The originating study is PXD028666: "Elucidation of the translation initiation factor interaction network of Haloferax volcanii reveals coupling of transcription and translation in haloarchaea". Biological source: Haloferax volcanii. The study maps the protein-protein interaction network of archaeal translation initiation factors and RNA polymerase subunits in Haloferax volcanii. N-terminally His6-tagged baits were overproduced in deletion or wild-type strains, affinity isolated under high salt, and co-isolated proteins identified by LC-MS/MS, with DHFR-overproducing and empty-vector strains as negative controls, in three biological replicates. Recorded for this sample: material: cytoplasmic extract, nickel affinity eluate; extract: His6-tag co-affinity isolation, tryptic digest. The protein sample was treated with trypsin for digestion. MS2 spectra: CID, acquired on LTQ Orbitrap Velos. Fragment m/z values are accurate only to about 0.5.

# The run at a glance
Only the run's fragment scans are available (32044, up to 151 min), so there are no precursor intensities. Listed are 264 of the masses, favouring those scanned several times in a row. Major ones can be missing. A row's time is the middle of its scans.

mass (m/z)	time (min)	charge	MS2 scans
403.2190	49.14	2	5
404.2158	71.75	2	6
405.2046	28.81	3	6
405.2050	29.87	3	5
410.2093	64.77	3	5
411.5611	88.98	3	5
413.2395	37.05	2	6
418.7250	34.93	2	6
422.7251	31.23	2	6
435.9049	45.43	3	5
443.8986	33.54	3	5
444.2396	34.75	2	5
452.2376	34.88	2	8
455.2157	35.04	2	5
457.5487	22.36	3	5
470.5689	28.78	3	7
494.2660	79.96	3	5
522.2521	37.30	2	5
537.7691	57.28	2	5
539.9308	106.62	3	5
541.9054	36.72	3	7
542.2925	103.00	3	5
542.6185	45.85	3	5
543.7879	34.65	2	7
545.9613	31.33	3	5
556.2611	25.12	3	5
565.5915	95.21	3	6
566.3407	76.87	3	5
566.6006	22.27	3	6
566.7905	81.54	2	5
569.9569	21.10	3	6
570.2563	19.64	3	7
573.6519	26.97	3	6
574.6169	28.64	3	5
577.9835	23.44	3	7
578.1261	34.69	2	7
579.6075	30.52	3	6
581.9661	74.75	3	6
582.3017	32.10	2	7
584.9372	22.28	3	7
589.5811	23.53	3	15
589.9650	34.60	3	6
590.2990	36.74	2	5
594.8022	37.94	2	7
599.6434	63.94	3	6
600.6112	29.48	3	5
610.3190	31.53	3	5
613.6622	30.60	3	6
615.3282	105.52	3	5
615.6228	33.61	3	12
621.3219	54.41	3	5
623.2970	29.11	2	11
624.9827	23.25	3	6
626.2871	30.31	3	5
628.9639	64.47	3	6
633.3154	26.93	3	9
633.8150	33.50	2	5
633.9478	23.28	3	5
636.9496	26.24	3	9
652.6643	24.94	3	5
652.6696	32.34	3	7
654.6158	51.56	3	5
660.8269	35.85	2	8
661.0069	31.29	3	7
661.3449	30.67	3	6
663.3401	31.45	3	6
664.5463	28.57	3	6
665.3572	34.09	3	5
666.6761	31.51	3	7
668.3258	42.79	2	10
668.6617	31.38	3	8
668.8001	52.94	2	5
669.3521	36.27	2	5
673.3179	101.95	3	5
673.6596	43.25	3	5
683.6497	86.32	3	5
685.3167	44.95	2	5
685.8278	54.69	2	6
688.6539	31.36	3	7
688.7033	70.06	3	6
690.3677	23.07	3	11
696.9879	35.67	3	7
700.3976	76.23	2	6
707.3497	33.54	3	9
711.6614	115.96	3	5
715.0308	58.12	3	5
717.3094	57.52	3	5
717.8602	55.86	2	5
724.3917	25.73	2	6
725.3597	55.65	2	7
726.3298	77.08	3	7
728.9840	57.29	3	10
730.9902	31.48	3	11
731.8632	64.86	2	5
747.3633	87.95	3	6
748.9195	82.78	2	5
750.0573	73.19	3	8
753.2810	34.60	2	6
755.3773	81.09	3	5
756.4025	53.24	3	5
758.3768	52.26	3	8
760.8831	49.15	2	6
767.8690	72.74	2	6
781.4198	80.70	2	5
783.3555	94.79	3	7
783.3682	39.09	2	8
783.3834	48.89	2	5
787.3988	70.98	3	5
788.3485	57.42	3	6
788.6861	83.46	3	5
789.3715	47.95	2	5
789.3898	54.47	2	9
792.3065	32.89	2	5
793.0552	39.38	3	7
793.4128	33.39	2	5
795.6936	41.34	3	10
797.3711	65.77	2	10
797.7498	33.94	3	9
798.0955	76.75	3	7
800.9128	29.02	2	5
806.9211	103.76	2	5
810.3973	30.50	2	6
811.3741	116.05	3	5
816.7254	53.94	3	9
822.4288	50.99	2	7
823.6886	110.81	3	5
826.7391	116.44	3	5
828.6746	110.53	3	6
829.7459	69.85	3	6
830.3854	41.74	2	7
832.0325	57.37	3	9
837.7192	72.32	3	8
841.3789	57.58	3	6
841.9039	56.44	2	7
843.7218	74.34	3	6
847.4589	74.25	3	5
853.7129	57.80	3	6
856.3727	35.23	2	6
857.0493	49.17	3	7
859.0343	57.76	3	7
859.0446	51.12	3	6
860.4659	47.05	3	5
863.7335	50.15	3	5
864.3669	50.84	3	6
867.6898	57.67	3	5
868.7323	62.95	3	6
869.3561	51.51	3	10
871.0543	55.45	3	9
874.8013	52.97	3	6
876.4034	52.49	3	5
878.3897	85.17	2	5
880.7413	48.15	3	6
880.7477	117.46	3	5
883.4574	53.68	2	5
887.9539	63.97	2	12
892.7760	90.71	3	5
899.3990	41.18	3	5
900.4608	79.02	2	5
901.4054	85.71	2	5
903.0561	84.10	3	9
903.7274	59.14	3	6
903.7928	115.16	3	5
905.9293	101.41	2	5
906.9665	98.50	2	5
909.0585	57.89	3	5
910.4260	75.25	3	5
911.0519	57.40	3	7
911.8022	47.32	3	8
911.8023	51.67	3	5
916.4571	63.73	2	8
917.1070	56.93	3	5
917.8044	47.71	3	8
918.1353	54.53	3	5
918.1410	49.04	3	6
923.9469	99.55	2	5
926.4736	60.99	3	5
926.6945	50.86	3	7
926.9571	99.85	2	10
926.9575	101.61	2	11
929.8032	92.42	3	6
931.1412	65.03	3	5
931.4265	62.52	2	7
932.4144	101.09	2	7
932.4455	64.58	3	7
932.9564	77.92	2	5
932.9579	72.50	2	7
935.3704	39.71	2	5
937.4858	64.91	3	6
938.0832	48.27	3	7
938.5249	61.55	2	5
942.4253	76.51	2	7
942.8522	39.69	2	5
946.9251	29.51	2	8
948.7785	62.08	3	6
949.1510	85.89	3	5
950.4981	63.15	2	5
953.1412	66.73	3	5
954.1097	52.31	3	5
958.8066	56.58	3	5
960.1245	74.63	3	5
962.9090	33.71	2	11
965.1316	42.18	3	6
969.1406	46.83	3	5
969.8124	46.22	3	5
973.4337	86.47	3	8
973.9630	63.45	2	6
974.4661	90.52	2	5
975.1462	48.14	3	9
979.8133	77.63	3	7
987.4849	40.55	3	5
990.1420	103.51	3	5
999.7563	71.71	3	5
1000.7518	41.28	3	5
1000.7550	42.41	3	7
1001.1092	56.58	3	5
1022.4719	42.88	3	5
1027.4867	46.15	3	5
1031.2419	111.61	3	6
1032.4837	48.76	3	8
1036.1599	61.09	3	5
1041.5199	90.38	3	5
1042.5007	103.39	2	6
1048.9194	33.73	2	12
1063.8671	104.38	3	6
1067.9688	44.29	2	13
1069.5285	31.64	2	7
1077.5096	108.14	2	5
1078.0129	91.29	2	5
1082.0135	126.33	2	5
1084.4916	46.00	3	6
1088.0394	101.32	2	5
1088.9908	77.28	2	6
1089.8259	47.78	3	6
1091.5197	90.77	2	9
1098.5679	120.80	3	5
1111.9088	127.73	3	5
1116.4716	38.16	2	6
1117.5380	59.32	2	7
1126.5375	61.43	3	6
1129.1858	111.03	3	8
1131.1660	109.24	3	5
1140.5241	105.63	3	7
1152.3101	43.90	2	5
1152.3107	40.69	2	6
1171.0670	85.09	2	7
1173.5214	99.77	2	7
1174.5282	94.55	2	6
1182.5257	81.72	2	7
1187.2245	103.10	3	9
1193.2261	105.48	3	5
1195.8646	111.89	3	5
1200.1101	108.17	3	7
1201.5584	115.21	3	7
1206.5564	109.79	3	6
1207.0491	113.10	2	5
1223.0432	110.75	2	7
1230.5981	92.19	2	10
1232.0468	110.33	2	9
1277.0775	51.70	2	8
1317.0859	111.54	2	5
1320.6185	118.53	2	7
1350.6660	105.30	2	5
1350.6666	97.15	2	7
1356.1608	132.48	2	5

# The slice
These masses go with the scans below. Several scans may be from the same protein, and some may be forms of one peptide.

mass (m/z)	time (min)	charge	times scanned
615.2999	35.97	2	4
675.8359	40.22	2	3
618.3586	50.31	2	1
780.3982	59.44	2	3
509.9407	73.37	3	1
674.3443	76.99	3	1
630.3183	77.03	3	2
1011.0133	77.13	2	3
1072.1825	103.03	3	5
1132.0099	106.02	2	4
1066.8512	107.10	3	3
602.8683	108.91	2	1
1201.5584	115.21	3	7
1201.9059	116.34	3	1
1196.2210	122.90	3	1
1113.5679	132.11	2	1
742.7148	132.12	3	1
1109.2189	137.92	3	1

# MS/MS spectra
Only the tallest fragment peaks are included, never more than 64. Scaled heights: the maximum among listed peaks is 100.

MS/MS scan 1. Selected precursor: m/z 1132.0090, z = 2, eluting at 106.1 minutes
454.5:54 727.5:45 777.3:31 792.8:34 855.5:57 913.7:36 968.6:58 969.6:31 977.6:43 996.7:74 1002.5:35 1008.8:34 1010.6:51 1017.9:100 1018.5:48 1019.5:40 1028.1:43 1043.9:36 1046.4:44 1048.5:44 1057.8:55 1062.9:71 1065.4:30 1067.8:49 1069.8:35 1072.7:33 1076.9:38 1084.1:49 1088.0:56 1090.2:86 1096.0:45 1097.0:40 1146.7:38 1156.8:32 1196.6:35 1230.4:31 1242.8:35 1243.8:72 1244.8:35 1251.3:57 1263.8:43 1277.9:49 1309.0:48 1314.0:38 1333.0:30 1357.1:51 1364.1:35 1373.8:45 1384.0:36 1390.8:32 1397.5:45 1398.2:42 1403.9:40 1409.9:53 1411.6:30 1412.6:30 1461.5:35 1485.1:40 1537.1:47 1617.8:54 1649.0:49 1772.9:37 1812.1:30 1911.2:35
Annotated peaks: 454.5 y4; 727.5 y6; 855.5 y7; 968.6 y8; 1069.8 y9; 1156.8 y10; 1243.8 y11; 1911.2 b18; 969.6 y8+i; 1244.8 y11+i
Best hit: VIWTSDSGSSSSTLQSWTYNG
Est. probability: 90%
Runners-up: none
Source protein: Type IV pilin N-terminal domain-containing protein (JK351_09100, A0A8T5C1W6)

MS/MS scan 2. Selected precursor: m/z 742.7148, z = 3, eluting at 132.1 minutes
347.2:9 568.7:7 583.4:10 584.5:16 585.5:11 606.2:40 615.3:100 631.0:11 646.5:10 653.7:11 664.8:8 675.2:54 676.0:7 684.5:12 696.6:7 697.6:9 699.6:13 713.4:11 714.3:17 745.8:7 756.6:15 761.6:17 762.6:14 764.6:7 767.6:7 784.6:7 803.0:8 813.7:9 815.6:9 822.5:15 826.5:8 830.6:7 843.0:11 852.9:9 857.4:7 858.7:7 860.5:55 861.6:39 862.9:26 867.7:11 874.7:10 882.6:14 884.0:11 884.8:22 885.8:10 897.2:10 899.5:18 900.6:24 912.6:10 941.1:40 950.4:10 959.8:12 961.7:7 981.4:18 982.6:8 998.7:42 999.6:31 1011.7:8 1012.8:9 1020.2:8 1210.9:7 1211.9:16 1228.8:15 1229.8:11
Annotated peaks: 347.2 y3; 646.5 y5; 761.6 y6; 860.5 y7; 959.8 y8; 1228.8 y11; 615.3 y11^2; 664.8 y12^2; 584.5 b6; 784.6 b8; 899.5 b9; 998.7 b10; 884.0 b17^2; 1210.9 y11-H2O; 606.2 y11-H2O^2; 1012.8 y19-H2O^2; 696.6 b7-NH3; 767.6 b8-NH3; 882.6 b9-NH3; 675.2 b14-H2O^2; 756.6 a8; 861.6 y7+i; 999.6 b10+i; 1229.8 y11+i
Best hit: ALNDAVEADVPATVVDWLEAK
Est. probability: 99%
Runners-up: none
Source protein: RimK family protein (C498_18463, A0A384LCE4)

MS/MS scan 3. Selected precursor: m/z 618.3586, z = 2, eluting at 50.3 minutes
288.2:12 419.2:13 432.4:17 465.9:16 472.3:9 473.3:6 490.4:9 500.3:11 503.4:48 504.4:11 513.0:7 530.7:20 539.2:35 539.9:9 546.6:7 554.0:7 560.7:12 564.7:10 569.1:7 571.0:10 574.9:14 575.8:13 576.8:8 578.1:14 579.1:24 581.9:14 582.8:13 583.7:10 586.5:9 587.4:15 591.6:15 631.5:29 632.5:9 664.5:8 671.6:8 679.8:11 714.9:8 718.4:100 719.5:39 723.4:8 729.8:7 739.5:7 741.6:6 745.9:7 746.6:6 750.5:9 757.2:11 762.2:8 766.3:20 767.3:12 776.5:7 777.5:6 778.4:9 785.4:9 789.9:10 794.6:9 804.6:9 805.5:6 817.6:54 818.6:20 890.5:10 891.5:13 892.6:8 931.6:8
Annotated peaks: 432.4 y4; 503.4 y5; 631.5 y6; 718.4 y7; 817.6 y8; 465.9 y9^2; 539.2 y10^2; 419.2 b4; 804.6 b8; 288.2 b3-H2O; 500.3 b5-H2O; 587.4 b6-H2O; 490.4 a5; 776.5 a8; 504.4 y5+i; 632.5 y6+i; 719.5 y7+i; 818.6 y8+i
Best hit: GTFLVSKAVASR
Est. probability: 99%
Runners-up: none
Source protein: L-rhamnose 1-dehydrogenase (rhcB, A0A8T5C9S1)

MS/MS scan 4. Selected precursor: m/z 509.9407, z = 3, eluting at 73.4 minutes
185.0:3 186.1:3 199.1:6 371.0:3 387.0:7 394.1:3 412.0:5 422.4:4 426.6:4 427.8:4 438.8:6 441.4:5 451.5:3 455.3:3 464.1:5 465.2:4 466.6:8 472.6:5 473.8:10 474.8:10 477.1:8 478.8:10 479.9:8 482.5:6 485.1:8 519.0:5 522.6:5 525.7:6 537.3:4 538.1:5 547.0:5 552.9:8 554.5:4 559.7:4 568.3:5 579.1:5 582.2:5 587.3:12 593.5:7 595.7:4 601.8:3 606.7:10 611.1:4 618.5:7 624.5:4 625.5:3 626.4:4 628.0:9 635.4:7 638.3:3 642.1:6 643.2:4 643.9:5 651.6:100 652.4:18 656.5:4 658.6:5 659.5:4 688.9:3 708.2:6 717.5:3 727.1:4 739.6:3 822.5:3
Annotated peaks: no ion series assigned
Best hit: none found

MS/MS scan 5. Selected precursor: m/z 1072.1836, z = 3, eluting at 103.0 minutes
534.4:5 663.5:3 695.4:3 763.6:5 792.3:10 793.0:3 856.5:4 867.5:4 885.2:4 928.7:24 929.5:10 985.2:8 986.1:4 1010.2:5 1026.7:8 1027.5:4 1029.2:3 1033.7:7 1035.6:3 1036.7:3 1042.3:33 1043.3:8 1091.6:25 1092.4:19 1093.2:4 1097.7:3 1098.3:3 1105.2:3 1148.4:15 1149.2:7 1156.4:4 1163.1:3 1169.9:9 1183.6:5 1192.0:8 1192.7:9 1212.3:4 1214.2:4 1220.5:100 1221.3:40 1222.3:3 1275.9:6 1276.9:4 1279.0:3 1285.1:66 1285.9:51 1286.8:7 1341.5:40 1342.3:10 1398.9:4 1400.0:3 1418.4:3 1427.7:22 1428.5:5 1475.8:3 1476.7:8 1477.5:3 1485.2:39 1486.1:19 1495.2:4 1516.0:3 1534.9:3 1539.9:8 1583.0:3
Annotated peaks: 792.3 y16^2; 885.2 y18^2; 928.7 y19^2; 985.2 y20^2; 1042.3 y21^2; 1091.6 y22^2; 1148.4 y23^2; 1220.5 y25^2; 1285.1 y26^2; 1398.9 y28^2; 1485.2 y30^2; 534.4 b5; 1341.5 y27^2 or b13-H2O; 1427.7 y29^2 or b28^2
Best hit: M(ox)VDGDIEGSIVNISSVGAERPFSGQGAYGASK
Est. probability: 99%
Runners-up: none
Source protein: L-rhamnose 1-dehydrogenase (rhcB, A0A8T5C9S1)

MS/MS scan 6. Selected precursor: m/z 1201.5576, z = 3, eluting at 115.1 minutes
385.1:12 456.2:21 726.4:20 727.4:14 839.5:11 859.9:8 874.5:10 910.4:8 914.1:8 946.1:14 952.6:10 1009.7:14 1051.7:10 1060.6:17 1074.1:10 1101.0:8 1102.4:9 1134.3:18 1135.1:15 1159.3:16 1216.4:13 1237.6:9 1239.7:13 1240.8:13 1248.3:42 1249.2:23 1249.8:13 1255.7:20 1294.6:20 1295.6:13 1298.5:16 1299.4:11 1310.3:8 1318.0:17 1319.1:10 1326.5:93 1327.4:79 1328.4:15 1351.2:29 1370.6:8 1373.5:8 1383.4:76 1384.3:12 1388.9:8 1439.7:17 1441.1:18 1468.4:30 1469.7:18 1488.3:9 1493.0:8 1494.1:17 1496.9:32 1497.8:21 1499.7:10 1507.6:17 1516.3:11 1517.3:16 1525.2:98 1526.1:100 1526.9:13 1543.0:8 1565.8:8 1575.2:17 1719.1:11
Annotated peaks: 874.5 y7; 1102.4 y9; 1239.7 y10; 1439.7 y12; 1060.6 y18^2; 1134.3 y19^2; 1248.3 y21^2; 1326.5 y23^2; 1525.2 y28^2; 385.1 b4; 456.2 b5; 726.4 b9; 839.5 b10; 952.6 b11; 1009.7 b12; 1051.7 y18-H2O^2; 1240.8 y10+i
Best hit: (pyro)-QASDAVGGGLLGVDLM(ox)ETGDDYTVHEVNHTVEFK
Est. probability: 90%
Runners-up: none
Source protein: RimK family protein (C498_18463, A0A384LCE4)

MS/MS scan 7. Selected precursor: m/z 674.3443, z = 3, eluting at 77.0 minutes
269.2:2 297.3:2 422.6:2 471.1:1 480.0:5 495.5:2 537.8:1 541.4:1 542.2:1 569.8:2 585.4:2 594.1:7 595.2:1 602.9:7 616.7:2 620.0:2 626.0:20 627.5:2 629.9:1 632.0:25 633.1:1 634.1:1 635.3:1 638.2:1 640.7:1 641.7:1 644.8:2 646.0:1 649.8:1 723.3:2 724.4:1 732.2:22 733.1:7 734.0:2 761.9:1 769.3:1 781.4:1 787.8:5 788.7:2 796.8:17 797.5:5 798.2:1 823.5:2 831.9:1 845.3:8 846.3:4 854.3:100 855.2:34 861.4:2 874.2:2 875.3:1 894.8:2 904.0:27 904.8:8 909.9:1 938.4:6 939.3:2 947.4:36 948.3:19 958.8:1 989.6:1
Annotated peaks: 422.6 y7^2; 480.0 y8^2; 594.1 y10^2; 732.2 y12^2; 796.8 y13^2; 854.3 y14^2; 602.9 y15^3; 947.4 y16^2; 632.0 y16^3; 297.3 b4-H2O; 626.0 b17^3 or y16-H2O^3
Best hit: GASVDEFELDDRAKELVK
Est. probability: 99%
Runners-up: none
Source protein: RimK family protein (C498_18463, A0A384LCE4)

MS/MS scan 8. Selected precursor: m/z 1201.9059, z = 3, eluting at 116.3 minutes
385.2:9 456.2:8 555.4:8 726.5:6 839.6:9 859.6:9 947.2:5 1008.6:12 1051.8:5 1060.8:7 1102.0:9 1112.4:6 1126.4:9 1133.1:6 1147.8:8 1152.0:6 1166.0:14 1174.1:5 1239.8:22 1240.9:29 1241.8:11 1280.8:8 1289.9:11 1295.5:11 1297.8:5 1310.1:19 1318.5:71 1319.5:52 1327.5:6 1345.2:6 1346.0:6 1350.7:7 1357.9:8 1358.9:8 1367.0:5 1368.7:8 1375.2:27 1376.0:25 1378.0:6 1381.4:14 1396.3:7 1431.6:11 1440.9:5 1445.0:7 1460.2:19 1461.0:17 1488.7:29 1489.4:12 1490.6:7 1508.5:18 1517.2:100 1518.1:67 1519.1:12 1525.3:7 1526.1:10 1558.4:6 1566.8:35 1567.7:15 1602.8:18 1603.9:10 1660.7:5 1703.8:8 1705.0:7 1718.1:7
Annotated peaks: 1239.8 y10; 1602.8 y13; 1718.1 y14; 859.6 y14^2; 1060.8 y18^2; 1126.4 y19^2; 1289.9 y22^2; 1318.5 y23^2; 1431.6 y25^2; 1460.2 y26^2; 1488.7 y27^2; 1240.9 b14; 1051.8 y18-H2O^2; 1280.8 y22-H2O^2; 385.2 b4-NH3; 456.2 b5-NH3; 555.4 b6-NH3; 726.5 b9-NH3; 839.6 b10-NH3; 1008.6 b12-H2O; 1241.8 b14+i; 1603.9 y13+i
Best hit: QASDAVGGGLLGVDLMETGDDYTVHEVNHTVEFK
Est. probability: 90%
Runners-up: none
Source protein: RimK family protein (C498_18463, A0A384LCE4)

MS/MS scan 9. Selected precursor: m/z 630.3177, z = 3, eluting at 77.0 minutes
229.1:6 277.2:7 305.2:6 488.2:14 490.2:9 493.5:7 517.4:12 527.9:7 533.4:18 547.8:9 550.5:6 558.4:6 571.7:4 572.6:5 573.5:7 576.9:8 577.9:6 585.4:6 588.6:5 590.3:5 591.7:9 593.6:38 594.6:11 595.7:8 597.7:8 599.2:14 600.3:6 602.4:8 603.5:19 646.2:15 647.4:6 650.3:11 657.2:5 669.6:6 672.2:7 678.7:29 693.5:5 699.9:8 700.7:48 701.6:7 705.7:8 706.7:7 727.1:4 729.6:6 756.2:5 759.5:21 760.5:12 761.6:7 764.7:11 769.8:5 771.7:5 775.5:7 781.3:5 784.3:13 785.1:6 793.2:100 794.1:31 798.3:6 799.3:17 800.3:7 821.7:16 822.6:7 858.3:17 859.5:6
Annotated peaks: 775.5 y6; 517.4 y8^2; 700.7 y12^2; 490.2 b4; 759.5 b7; 793.2 y14^2 or b14^2; 760.5 b7+i
Best hit: RFDAVIGPEEIDSRER
Est. probability: 75%
Runners-up: none
Source protein: Uncharacterized protein (JK351_15950, A0A8T5CEW5), if the peptide is right

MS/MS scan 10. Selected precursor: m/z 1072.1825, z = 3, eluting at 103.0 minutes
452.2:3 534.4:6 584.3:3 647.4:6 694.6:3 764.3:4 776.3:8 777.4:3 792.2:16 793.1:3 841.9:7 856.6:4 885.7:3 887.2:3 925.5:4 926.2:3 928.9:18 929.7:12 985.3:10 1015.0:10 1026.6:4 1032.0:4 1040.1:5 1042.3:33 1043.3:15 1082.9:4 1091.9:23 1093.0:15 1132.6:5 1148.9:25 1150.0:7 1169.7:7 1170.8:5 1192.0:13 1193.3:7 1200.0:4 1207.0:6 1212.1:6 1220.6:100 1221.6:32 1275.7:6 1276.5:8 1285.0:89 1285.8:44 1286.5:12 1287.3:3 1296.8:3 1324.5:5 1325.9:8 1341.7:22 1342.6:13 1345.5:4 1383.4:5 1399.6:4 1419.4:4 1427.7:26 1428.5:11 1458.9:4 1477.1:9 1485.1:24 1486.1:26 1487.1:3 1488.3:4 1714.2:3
The same precursor as scan 5 and at about the same time. Recurring here: that scan's y16^2, y19^2, y20^2, y21^2, y22^2, y25^2, y26^2 and y30^2.
Annotated peaks: 925.5 y10; 1169.7 y12; 1325.9 y13; 792.2 y16^2; 928.9 y19^2; 985.3 y20^2; 1042.3 y21^2; 1091.9 y22^2; 1192.0 y24^2; 1220.6 y25^2; 1285.0 y26^2; 1485.1 y30^2; 647.4 b6; 776.3 b7; 1132.6 b11; 764.3 y8-NH3; 1275.7 y26-H2O^2; 1427.7 b28^2 or y29^2; 777.4 b7+i; 1170.8 y12+i
Best hit: M(ox)VDGDIEGSIVNISSVGAERPFSGQGAYGASK
Est. probability: 99%
Runners-up: none
Source protein: L-rhamnose 1-dehydrogenase (rhcB, A0A8T5C9S1)

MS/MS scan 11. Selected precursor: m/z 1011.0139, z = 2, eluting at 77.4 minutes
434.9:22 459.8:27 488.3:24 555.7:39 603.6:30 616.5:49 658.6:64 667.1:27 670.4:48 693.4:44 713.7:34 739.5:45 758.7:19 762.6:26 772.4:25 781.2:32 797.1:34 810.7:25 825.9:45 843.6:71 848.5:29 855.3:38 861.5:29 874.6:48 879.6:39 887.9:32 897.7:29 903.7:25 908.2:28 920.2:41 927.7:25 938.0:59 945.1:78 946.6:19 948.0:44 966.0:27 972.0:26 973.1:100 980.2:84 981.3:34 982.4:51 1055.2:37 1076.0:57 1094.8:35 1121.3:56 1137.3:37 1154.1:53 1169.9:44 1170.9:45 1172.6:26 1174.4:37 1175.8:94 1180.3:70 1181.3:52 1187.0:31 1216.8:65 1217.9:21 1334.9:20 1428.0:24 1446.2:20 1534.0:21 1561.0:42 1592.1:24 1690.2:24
Annotated peaks: 488.3 y4; 616.5 y5; 843.6 y7; 1187.0 y10; 658.6 y11^2; 1592.1 y13; 903.7 y15^2; 1334.9 b12
Best hit: GASVDEFELDDRAKELVK
Est. probability: 99%
Runners-up: none
Source protein: RimK family protein (C498_18463, A0A384LCE4)

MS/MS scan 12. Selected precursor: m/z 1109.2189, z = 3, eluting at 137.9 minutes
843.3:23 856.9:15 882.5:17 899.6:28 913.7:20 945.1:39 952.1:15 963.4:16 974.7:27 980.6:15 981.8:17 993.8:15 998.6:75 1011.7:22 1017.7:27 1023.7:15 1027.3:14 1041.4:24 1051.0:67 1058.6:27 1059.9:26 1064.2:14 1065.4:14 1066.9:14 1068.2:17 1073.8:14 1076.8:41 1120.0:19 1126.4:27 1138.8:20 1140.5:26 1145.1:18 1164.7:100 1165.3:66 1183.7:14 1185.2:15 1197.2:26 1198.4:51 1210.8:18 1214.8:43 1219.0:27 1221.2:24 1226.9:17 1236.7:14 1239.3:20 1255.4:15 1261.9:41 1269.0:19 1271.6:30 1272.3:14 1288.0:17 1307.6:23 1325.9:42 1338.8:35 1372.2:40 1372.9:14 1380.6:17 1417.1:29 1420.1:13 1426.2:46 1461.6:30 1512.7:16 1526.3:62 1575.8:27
Against scan 2, the neutral mass is about 1099.51 Da heavier. The peaks in common include scan 2's b9 and b10. Moved by the same mass, divided by the ion's charge: that scan's y11^2 to 1164.7 (y23^2 here).
Annotated peaks: 980.6 y19^2; 1164.7 y23^2; 1271.6 y25^2; 899.6 b9; 998.6 b10; 1261.9 b25^2; 1325.9 b26^2; 1426.2 b28^2; 1461.6 b29^2
Best hit: ALNDAVEADVPATVVDWLEAKADGAQSLAEVSA
Est. probability: 90%
Runners-up: none
Source protein: RimK family protein (C498_18463, A0A384LCE4)

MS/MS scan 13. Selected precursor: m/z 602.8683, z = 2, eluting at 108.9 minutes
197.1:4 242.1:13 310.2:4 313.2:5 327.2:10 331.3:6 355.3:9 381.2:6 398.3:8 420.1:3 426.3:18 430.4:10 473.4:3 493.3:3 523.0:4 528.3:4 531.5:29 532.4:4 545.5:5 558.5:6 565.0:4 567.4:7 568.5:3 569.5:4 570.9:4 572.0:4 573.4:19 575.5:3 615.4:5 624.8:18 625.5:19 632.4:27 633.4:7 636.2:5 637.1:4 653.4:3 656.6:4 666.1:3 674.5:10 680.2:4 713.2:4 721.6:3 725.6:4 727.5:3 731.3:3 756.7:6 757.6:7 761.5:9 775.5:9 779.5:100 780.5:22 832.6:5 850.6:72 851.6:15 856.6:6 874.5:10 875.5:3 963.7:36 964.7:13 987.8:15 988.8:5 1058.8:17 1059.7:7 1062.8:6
Annotated peaks: 331.3 y3; 430.4 y4; 531.5 y5; 632.4 y6; 779.5 y7; 850.6 y8; 963.7 y9; 1062.8 y10; 567.4 y11^2; 242.1 b3; 355.3 b4; 426.3 b5; 573.4 b6; 674.5 b7; 775.5 b8; 874.5 b9; 987.8 b10; 1058.8 b11; 313.2 y3-H2O; 615.4 y6-NH3; 761.5 y7-H2O; 832.6 y8-H2O; 757.6 b8-H2O; 856.6 b9-H2O; 327.2 a4; 398.3 a5; 532.4 y5+i; 633.4 y6+i; 780.5 y7+i; 851.6 y8+i; 875.5 b9+i; 964.7 y9+i; 988.8 b10+i; 1059.7 b11+i
Best hit: AAVLAFTTVLAK
Est. probability: 99%
Runners-up: none
Source protein: L-rhamnose 1-dehydrogenase (rhcB, A0A8T5C9S1)

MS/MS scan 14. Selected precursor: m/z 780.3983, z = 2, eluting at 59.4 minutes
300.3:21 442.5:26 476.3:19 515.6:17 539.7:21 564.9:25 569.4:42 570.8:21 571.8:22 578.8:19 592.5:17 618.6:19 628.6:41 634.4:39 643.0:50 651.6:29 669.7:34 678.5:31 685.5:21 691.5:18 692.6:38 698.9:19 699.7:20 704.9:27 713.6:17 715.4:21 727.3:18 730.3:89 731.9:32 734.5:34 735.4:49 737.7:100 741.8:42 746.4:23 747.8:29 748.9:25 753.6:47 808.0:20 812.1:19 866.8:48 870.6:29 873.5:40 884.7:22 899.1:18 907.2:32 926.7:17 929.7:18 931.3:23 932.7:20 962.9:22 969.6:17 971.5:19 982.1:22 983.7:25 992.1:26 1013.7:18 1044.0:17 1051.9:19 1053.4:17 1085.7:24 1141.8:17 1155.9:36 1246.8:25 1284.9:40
Annotated peaks: 476.3 y5; 932.7 y10; 1246.8 y13; 442.5 b4; 628.6 b6; 685.5 b7; 884.7 b9; 1155.9 b12; 1284.9 b13; 643.0 b13^2; 692.6 b14^2
Best hit: LEAKADGAQSLAEVSA
Est. probability: 99%
Runners-up: none
Source protein: RimK family protein (C498_18463, A0A384LCE4)

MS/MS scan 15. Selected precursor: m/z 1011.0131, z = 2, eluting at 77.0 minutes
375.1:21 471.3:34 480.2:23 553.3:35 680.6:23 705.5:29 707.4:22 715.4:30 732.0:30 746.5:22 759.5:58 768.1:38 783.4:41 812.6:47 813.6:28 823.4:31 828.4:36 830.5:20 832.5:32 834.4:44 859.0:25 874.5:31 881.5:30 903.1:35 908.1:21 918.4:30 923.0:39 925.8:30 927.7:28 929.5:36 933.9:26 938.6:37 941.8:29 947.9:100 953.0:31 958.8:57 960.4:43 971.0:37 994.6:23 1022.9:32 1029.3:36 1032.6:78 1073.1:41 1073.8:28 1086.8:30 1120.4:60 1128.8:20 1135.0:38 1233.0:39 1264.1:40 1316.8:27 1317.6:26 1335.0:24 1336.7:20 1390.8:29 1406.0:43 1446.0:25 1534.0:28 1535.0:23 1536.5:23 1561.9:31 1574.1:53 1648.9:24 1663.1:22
Annotated peaks: 958.8 y8; 1073.8 y9; 732.0 y12^2; 1335.0 b12; 1406.0 b13; 1534.0 b14; 1663.1 b15; 941.8 y8-NH3; 1446.0 y12-NH3; 1316.8 b12-H2O; 1317.6 b12-H2O+i; 1535.0 b14+i
Best hit: GASVDEFELDDRAKELVK
Est. probability: 90%
Runners-up: none
Source protein: RimK family protein (C498_18463, A0A384LCE4)

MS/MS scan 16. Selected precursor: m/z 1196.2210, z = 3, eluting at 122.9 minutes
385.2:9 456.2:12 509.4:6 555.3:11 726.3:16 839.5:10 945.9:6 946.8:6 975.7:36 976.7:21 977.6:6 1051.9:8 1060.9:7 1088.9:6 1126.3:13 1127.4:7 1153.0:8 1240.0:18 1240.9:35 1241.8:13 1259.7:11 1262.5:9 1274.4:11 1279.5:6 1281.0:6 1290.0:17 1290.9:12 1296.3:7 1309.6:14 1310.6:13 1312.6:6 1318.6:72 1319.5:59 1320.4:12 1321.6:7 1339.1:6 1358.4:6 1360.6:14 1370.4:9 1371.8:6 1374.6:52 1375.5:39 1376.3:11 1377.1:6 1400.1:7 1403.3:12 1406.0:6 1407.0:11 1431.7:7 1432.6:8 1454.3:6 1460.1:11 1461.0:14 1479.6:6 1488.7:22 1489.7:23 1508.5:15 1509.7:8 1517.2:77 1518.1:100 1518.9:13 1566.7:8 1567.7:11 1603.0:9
Compared with scan 6, the neutral mass is about 16.01 Da lighter. Recurring here: that scan's b4, b5, b9, b10 and y18^2. Moved by the same mass, divided by the ion's charge: that scan's y19^2 to 1126.3, y21^2 to 1240.0, y23^2 to 1318.6, y28^2 to 1517.2.
Annotated peaks: 1603.0 y13; 1060.9 y18^2; 1126.3 y19^2; 1240.0 y21^2; 1290.0 y22^2; 1318.6 y23^2; 1374.6 y24^2; 1460.1 y26^2; 1488.7 y27^2; 1517.2 y28^2; 1566.7 y29^2; 385.2 b4; 456.2 b5; 555.3 b6; 726.3 b9; 839.5 b10
Best hit: (pyro)-QASDAVGGGLLGVDLMETGDDYTVHEVNHTVEFK
Est. probability: 90%
Runners-up: none
Source protein: RimK family protein (C498_18463, A0A384LCE4)

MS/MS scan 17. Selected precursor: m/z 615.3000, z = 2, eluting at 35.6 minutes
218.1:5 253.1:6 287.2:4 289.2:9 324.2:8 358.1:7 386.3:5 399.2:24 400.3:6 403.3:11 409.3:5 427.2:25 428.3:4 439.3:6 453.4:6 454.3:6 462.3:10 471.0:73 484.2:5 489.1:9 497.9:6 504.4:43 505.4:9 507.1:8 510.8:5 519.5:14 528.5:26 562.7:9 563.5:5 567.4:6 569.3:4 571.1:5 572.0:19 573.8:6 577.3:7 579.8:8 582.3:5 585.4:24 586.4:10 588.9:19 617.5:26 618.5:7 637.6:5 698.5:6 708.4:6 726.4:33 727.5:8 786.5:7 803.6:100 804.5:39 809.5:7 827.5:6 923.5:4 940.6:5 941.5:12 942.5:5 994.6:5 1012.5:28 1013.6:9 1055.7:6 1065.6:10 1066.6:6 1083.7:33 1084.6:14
Annotated peaks: 218.1 y2; 289.2 y3; 403.3 y4; 504.4 y5; 617.5 y6; 803.6 y7; 940.6 y8; 471.0 y8^2; 1055.7 y9; 528.5 y9^2; 572.0 y10^2; 427.2 b4; 726.4 b6; 827.5 b7; 941.5 b8; 1012.5 b9; 507.1 b9^2; 1083.7 b10; 386.3 y4-NH3; 786.5 y7-NH3; 519.5 y9-H2O^2; 409.3 b4-H2O; 708.4 b6-H2O; 809.5 b7-H2O; 994.6 b9-H2O; 1065.6 b10-H2O; 399.2 a4; 585.4 a5; 428.3 b4+i; 505.4 y5+i; 618.5 y6+i; 727.5 b6+i; 804.5 y7+i; 942.5 b8+i; 1013.6 b9+i; 1084.6 b10+i
Best hit: SSDHWLTNAAK
Est. probability: 99%
Runners-up: none
Source protein: RimK family protein (C498_18463, A0A384LCE4)

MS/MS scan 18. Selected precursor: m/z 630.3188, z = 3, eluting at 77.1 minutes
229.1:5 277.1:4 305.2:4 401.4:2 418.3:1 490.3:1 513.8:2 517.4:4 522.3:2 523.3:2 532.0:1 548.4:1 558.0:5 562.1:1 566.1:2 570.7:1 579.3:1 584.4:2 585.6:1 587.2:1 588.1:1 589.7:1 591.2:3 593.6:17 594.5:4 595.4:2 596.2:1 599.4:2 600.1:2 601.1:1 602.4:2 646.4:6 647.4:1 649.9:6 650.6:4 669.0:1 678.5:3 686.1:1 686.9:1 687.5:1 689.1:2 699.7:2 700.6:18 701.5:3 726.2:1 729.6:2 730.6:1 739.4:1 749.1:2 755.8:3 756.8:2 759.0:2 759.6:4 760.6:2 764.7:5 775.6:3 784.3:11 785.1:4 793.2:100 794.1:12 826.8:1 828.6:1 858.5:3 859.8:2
Annotated peaks: 517.4 y8^2; 700.6 y12^2; 558.0 b10^2; 784.3 b14-H2O^2 or y14-H2O^2; 793.2 y14^2 or b14^2
Best hit: RFDAVIGPEEIDSRER
Est. probability: 85%
Runners-up: none
Source protein: Uncharacterized protein (JK351_15950, A0A8T5CEW5)

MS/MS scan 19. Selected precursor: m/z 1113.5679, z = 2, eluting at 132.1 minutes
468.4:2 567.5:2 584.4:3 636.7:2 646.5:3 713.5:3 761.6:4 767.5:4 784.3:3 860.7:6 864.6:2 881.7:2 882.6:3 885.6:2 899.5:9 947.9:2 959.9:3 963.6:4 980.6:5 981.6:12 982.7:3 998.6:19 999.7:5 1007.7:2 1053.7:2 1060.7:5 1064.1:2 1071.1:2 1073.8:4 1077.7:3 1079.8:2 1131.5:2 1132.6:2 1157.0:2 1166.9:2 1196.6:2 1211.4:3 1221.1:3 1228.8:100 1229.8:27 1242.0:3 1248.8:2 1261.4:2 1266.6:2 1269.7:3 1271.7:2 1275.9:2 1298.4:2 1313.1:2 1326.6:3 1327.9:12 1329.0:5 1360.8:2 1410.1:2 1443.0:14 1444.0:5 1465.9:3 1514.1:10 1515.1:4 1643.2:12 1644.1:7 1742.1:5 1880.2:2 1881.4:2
The same neutral mass as scan 2, at another charge and at about the same time. Recurring here: that scan's b6, b9, b10, y5, y6, y7, y8 and y11.
Annotated peaks: 646.5 y5; 761.6 y6; 860.7 y7; 959.9 y8; 1060.7 y9; 1228.8 y11; 1327.9 y12; 1443.0 y13; 1514.1 y14; 1643.2 y15; 1742.1 y16; 584.4 b6; 713.5 b7; 899.5 b9; 998.6 b10; 1465.9 b15; 1880.2 b18; 468.4 b5-NH3; 567.5 b6-NH3; 767.5 b8-NH3; 882.6 b9-NH3; 980.6 b10-H2O; 981.6 b10-NH3; 1077.7 b11-H2O; 982.7 b10-NH3+i; 999.7 b10+i; 1229.8 y11+i; 1329.0 y12+i; 1444.0 y13+i; 1515.1 y14+i; 1644.1 y15+i; 1881.4 b18+i
Best hit: ALNDAVEADVPATVVDWLEAK
Est. probability: 99%
Runners-up: none
Source protein: RimK family protein (C498_18463, A0A384LCE4)

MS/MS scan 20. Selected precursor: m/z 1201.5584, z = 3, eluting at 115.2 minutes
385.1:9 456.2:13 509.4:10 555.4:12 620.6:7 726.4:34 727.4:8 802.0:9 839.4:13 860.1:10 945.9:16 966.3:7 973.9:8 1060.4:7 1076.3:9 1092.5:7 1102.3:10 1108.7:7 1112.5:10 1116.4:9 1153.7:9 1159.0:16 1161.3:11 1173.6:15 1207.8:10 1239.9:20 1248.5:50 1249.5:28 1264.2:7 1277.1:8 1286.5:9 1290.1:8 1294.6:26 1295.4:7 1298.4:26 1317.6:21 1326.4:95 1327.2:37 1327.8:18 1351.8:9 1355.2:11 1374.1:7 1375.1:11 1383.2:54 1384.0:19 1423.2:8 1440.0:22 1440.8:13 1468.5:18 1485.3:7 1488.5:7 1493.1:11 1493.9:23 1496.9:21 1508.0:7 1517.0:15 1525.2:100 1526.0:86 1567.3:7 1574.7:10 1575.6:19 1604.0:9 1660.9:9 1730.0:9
The same precursor as scan 6 and at about the same time. Shared peaks include that scan's b4, b5, b9, b10, y18^2, y21^2 and y23^2.
Annotated peaks: 620.6 y10^2; 802.0 y13^2; 1060.4 y18^2; 1248.5 y21^2; 1326.4 y23^2; 1574.7 y29^2; 385.1 b4; 456.2 b5; 555.4 b6; 726.4 b9; 839.4 b10; 1108.7 b13; 1173.6 b24-H2O^2; 1239.9 y10 or y21-NH3^2; 727.4 b9+i
Best hit: (pyro)-QASDAVGGGLLGVDLM(ox)ETGDDYTVHEVNHTVEFK
Est. probability: 90%
Runners-up: none
Source protein: RimK family protein (C498_18463, A0A384LCE4)

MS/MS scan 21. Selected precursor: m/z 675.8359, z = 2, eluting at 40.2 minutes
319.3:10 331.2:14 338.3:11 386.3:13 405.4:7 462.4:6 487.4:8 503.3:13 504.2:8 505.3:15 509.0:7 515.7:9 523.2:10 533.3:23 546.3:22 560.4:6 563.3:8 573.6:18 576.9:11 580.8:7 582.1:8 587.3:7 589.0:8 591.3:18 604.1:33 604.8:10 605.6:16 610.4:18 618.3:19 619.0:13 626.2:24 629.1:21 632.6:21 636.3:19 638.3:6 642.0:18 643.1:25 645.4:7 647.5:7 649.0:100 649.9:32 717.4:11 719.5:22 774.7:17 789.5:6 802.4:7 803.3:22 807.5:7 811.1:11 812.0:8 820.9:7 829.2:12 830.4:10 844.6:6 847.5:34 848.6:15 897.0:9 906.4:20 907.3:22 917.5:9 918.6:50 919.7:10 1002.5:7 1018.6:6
Annotated peaks: 533.3 y5; 604.1 y6; 719.5 y7; 847.5 y8; 918.6 y9; 632.6 b6; 587.3 y6-NH3; 405.4 a4; 848.6 y8+i
Best hit: VAYVAQDATDAAR
Est. probability: 99%
Runners-up: none
Source protein: Cobalamin import ATP-binding protein BtuD (JK351_15015, A0A8T5C5Y6)

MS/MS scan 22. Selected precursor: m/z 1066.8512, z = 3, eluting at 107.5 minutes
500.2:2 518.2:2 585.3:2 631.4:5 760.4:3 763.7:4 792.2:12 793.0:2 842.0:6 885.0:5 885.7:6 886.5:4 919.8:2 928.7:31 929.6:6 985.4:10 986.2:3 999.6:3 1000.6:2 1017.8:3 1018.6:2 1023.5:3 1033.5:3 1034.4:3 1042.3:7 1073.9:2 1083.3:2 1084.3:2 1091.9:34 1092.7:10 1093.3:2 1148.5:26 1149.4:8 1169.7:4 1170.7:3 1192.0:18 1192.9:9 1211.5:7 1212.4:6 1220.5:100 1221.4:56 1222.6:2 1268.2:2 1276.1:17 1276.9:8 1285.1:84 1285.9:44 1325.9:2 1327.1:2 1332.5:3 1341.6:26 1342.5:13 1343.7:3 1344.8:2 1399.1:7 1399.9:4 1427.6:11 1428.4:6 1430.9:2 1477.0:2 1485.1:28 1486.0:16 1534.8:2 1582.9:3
Relative to scan 10, this peptide measures about 15.99 Da lighter. Recurring here: that scan's y19^2, y20^2, y21^2, y22^2, y24^2, y25^2, y26^2 and y30^2. Shifted by that mass: scan 10's b6 to 631.4, b7 to 760.4.
Annotated peaks: 1169.7 y12; 1582.9 y16; 792.2 y16^2; 885.0 y18^2; 928.7 y19^2; 985.4 y20^2; 1042.3 y21^2; 1091.9 y22^2; 1148.5 y23^2; 1192.0 y24^2; 1220.5 y25^2; 1285.1 y26^2; 1341.6 y27^2; 1427.6 y29^2; 1485.1 y30^2; 518.2 b5; 631.4 b6; 760.4 b7; 1276.1 y26-NH3^2 or y26-H2O^2; 1170.7 y12+i
Best hit: MVDGDIEGSIVNISSVGAERPFSGQGAYGASK
Est. probability: 99%
Runners-up: none
Source protein: L-rhamnose 1-dehydrogenase (rhcB, A0A8T5C9S1)

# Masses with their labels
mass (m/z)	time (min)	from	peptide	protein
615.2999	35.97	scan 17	SSDHWLTNAAK	RimK family protein (A0A384LCE4)
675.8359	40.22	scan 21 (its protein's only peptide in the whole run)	VAYVAQDATDAAR	Cobalamin import ATP-binding protein BtuD (A0A8T5C5Y6) (rests on one peptide)
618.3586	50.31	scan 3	GTFLVSKAVASR	rhcB
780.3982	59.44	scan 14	LEAKADGAQSLAEVSA	RimK family protein (A0A384LCE4)
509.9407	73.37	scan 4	unknown	-
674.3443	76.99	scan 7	GASVDEFELDDRAKELVK	RimK family protein (A0A384LCE4)
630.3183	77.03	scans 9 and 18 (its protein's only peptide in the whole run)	RFDAVIGPEEIDSRER	Uncharacterized protein (A0A8T5CEW5) (rests on one peptide)
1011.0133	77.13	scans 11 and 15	GASVDEFELDDRAKELVK	RimK family protein (A0A384LCE4)
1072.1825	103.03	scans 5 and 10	M(ox)VDGDIEGSIVNISSVGAERPFSGQGAYGASK	rhcB
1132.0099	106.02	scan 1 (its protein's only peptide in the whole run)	VIWTSDSGSSSSTLQSWTYNG	Type IV pilin N-terminal domain-containing protein (A0A8T5C1W6) (rests on one peptide)
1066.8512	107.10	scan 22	MVDGDIEGSIVNISSVGAERPFSGQGAYGASK	rhcB
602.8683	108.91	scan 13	AAVLAFTTVLAK	rhcB
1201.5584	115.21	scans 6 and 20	(pyro)-QASDAVGGGLLGVDLM(ox)ETGDDYTVHEVNHTVEFK	RimK family protein (A0A384LCE4)
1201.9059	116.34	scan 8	QASDAVGGGLLGVDLMETGDDYTVHEVNHTVEFK	RimK family protein (A0A384LCE4)
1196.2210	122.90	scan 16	(pyro)-QASDAVGGGLLGVDLMETGDDYTVHEVNHTVEFK	RimK family protein (A0A384LCE4)
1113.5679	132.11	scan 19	ALNDAVEADVPATVVDWLEAK	RimK family protein (A0A384LCE4)
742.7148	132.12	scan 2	ALNDAVEADVPATVVDWLEAK	RimK family protein (A0A384LCE4)
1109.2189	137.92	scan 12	ALNDAVEADVPATVVDWLEAKADGAQSLAEVSA	RimK family protein (A0A384LCE4)

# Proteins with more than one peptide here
- Scans 2, 6, 7, 8, 11, 12, 14, 15, 16, 17, 19 and 20: 6 peptides of RimK family protein (C498_18463, A0A384LCE4). These scans cover residues 196-291 of its 291 residues.
- Scans 3, 5, 10, 13 and 22: 3 peptides of L-rhamnose 1-dehydrogenase (rhcB, A0A8T5C9S1). These scans cover residues 122-177 of its 265 residues.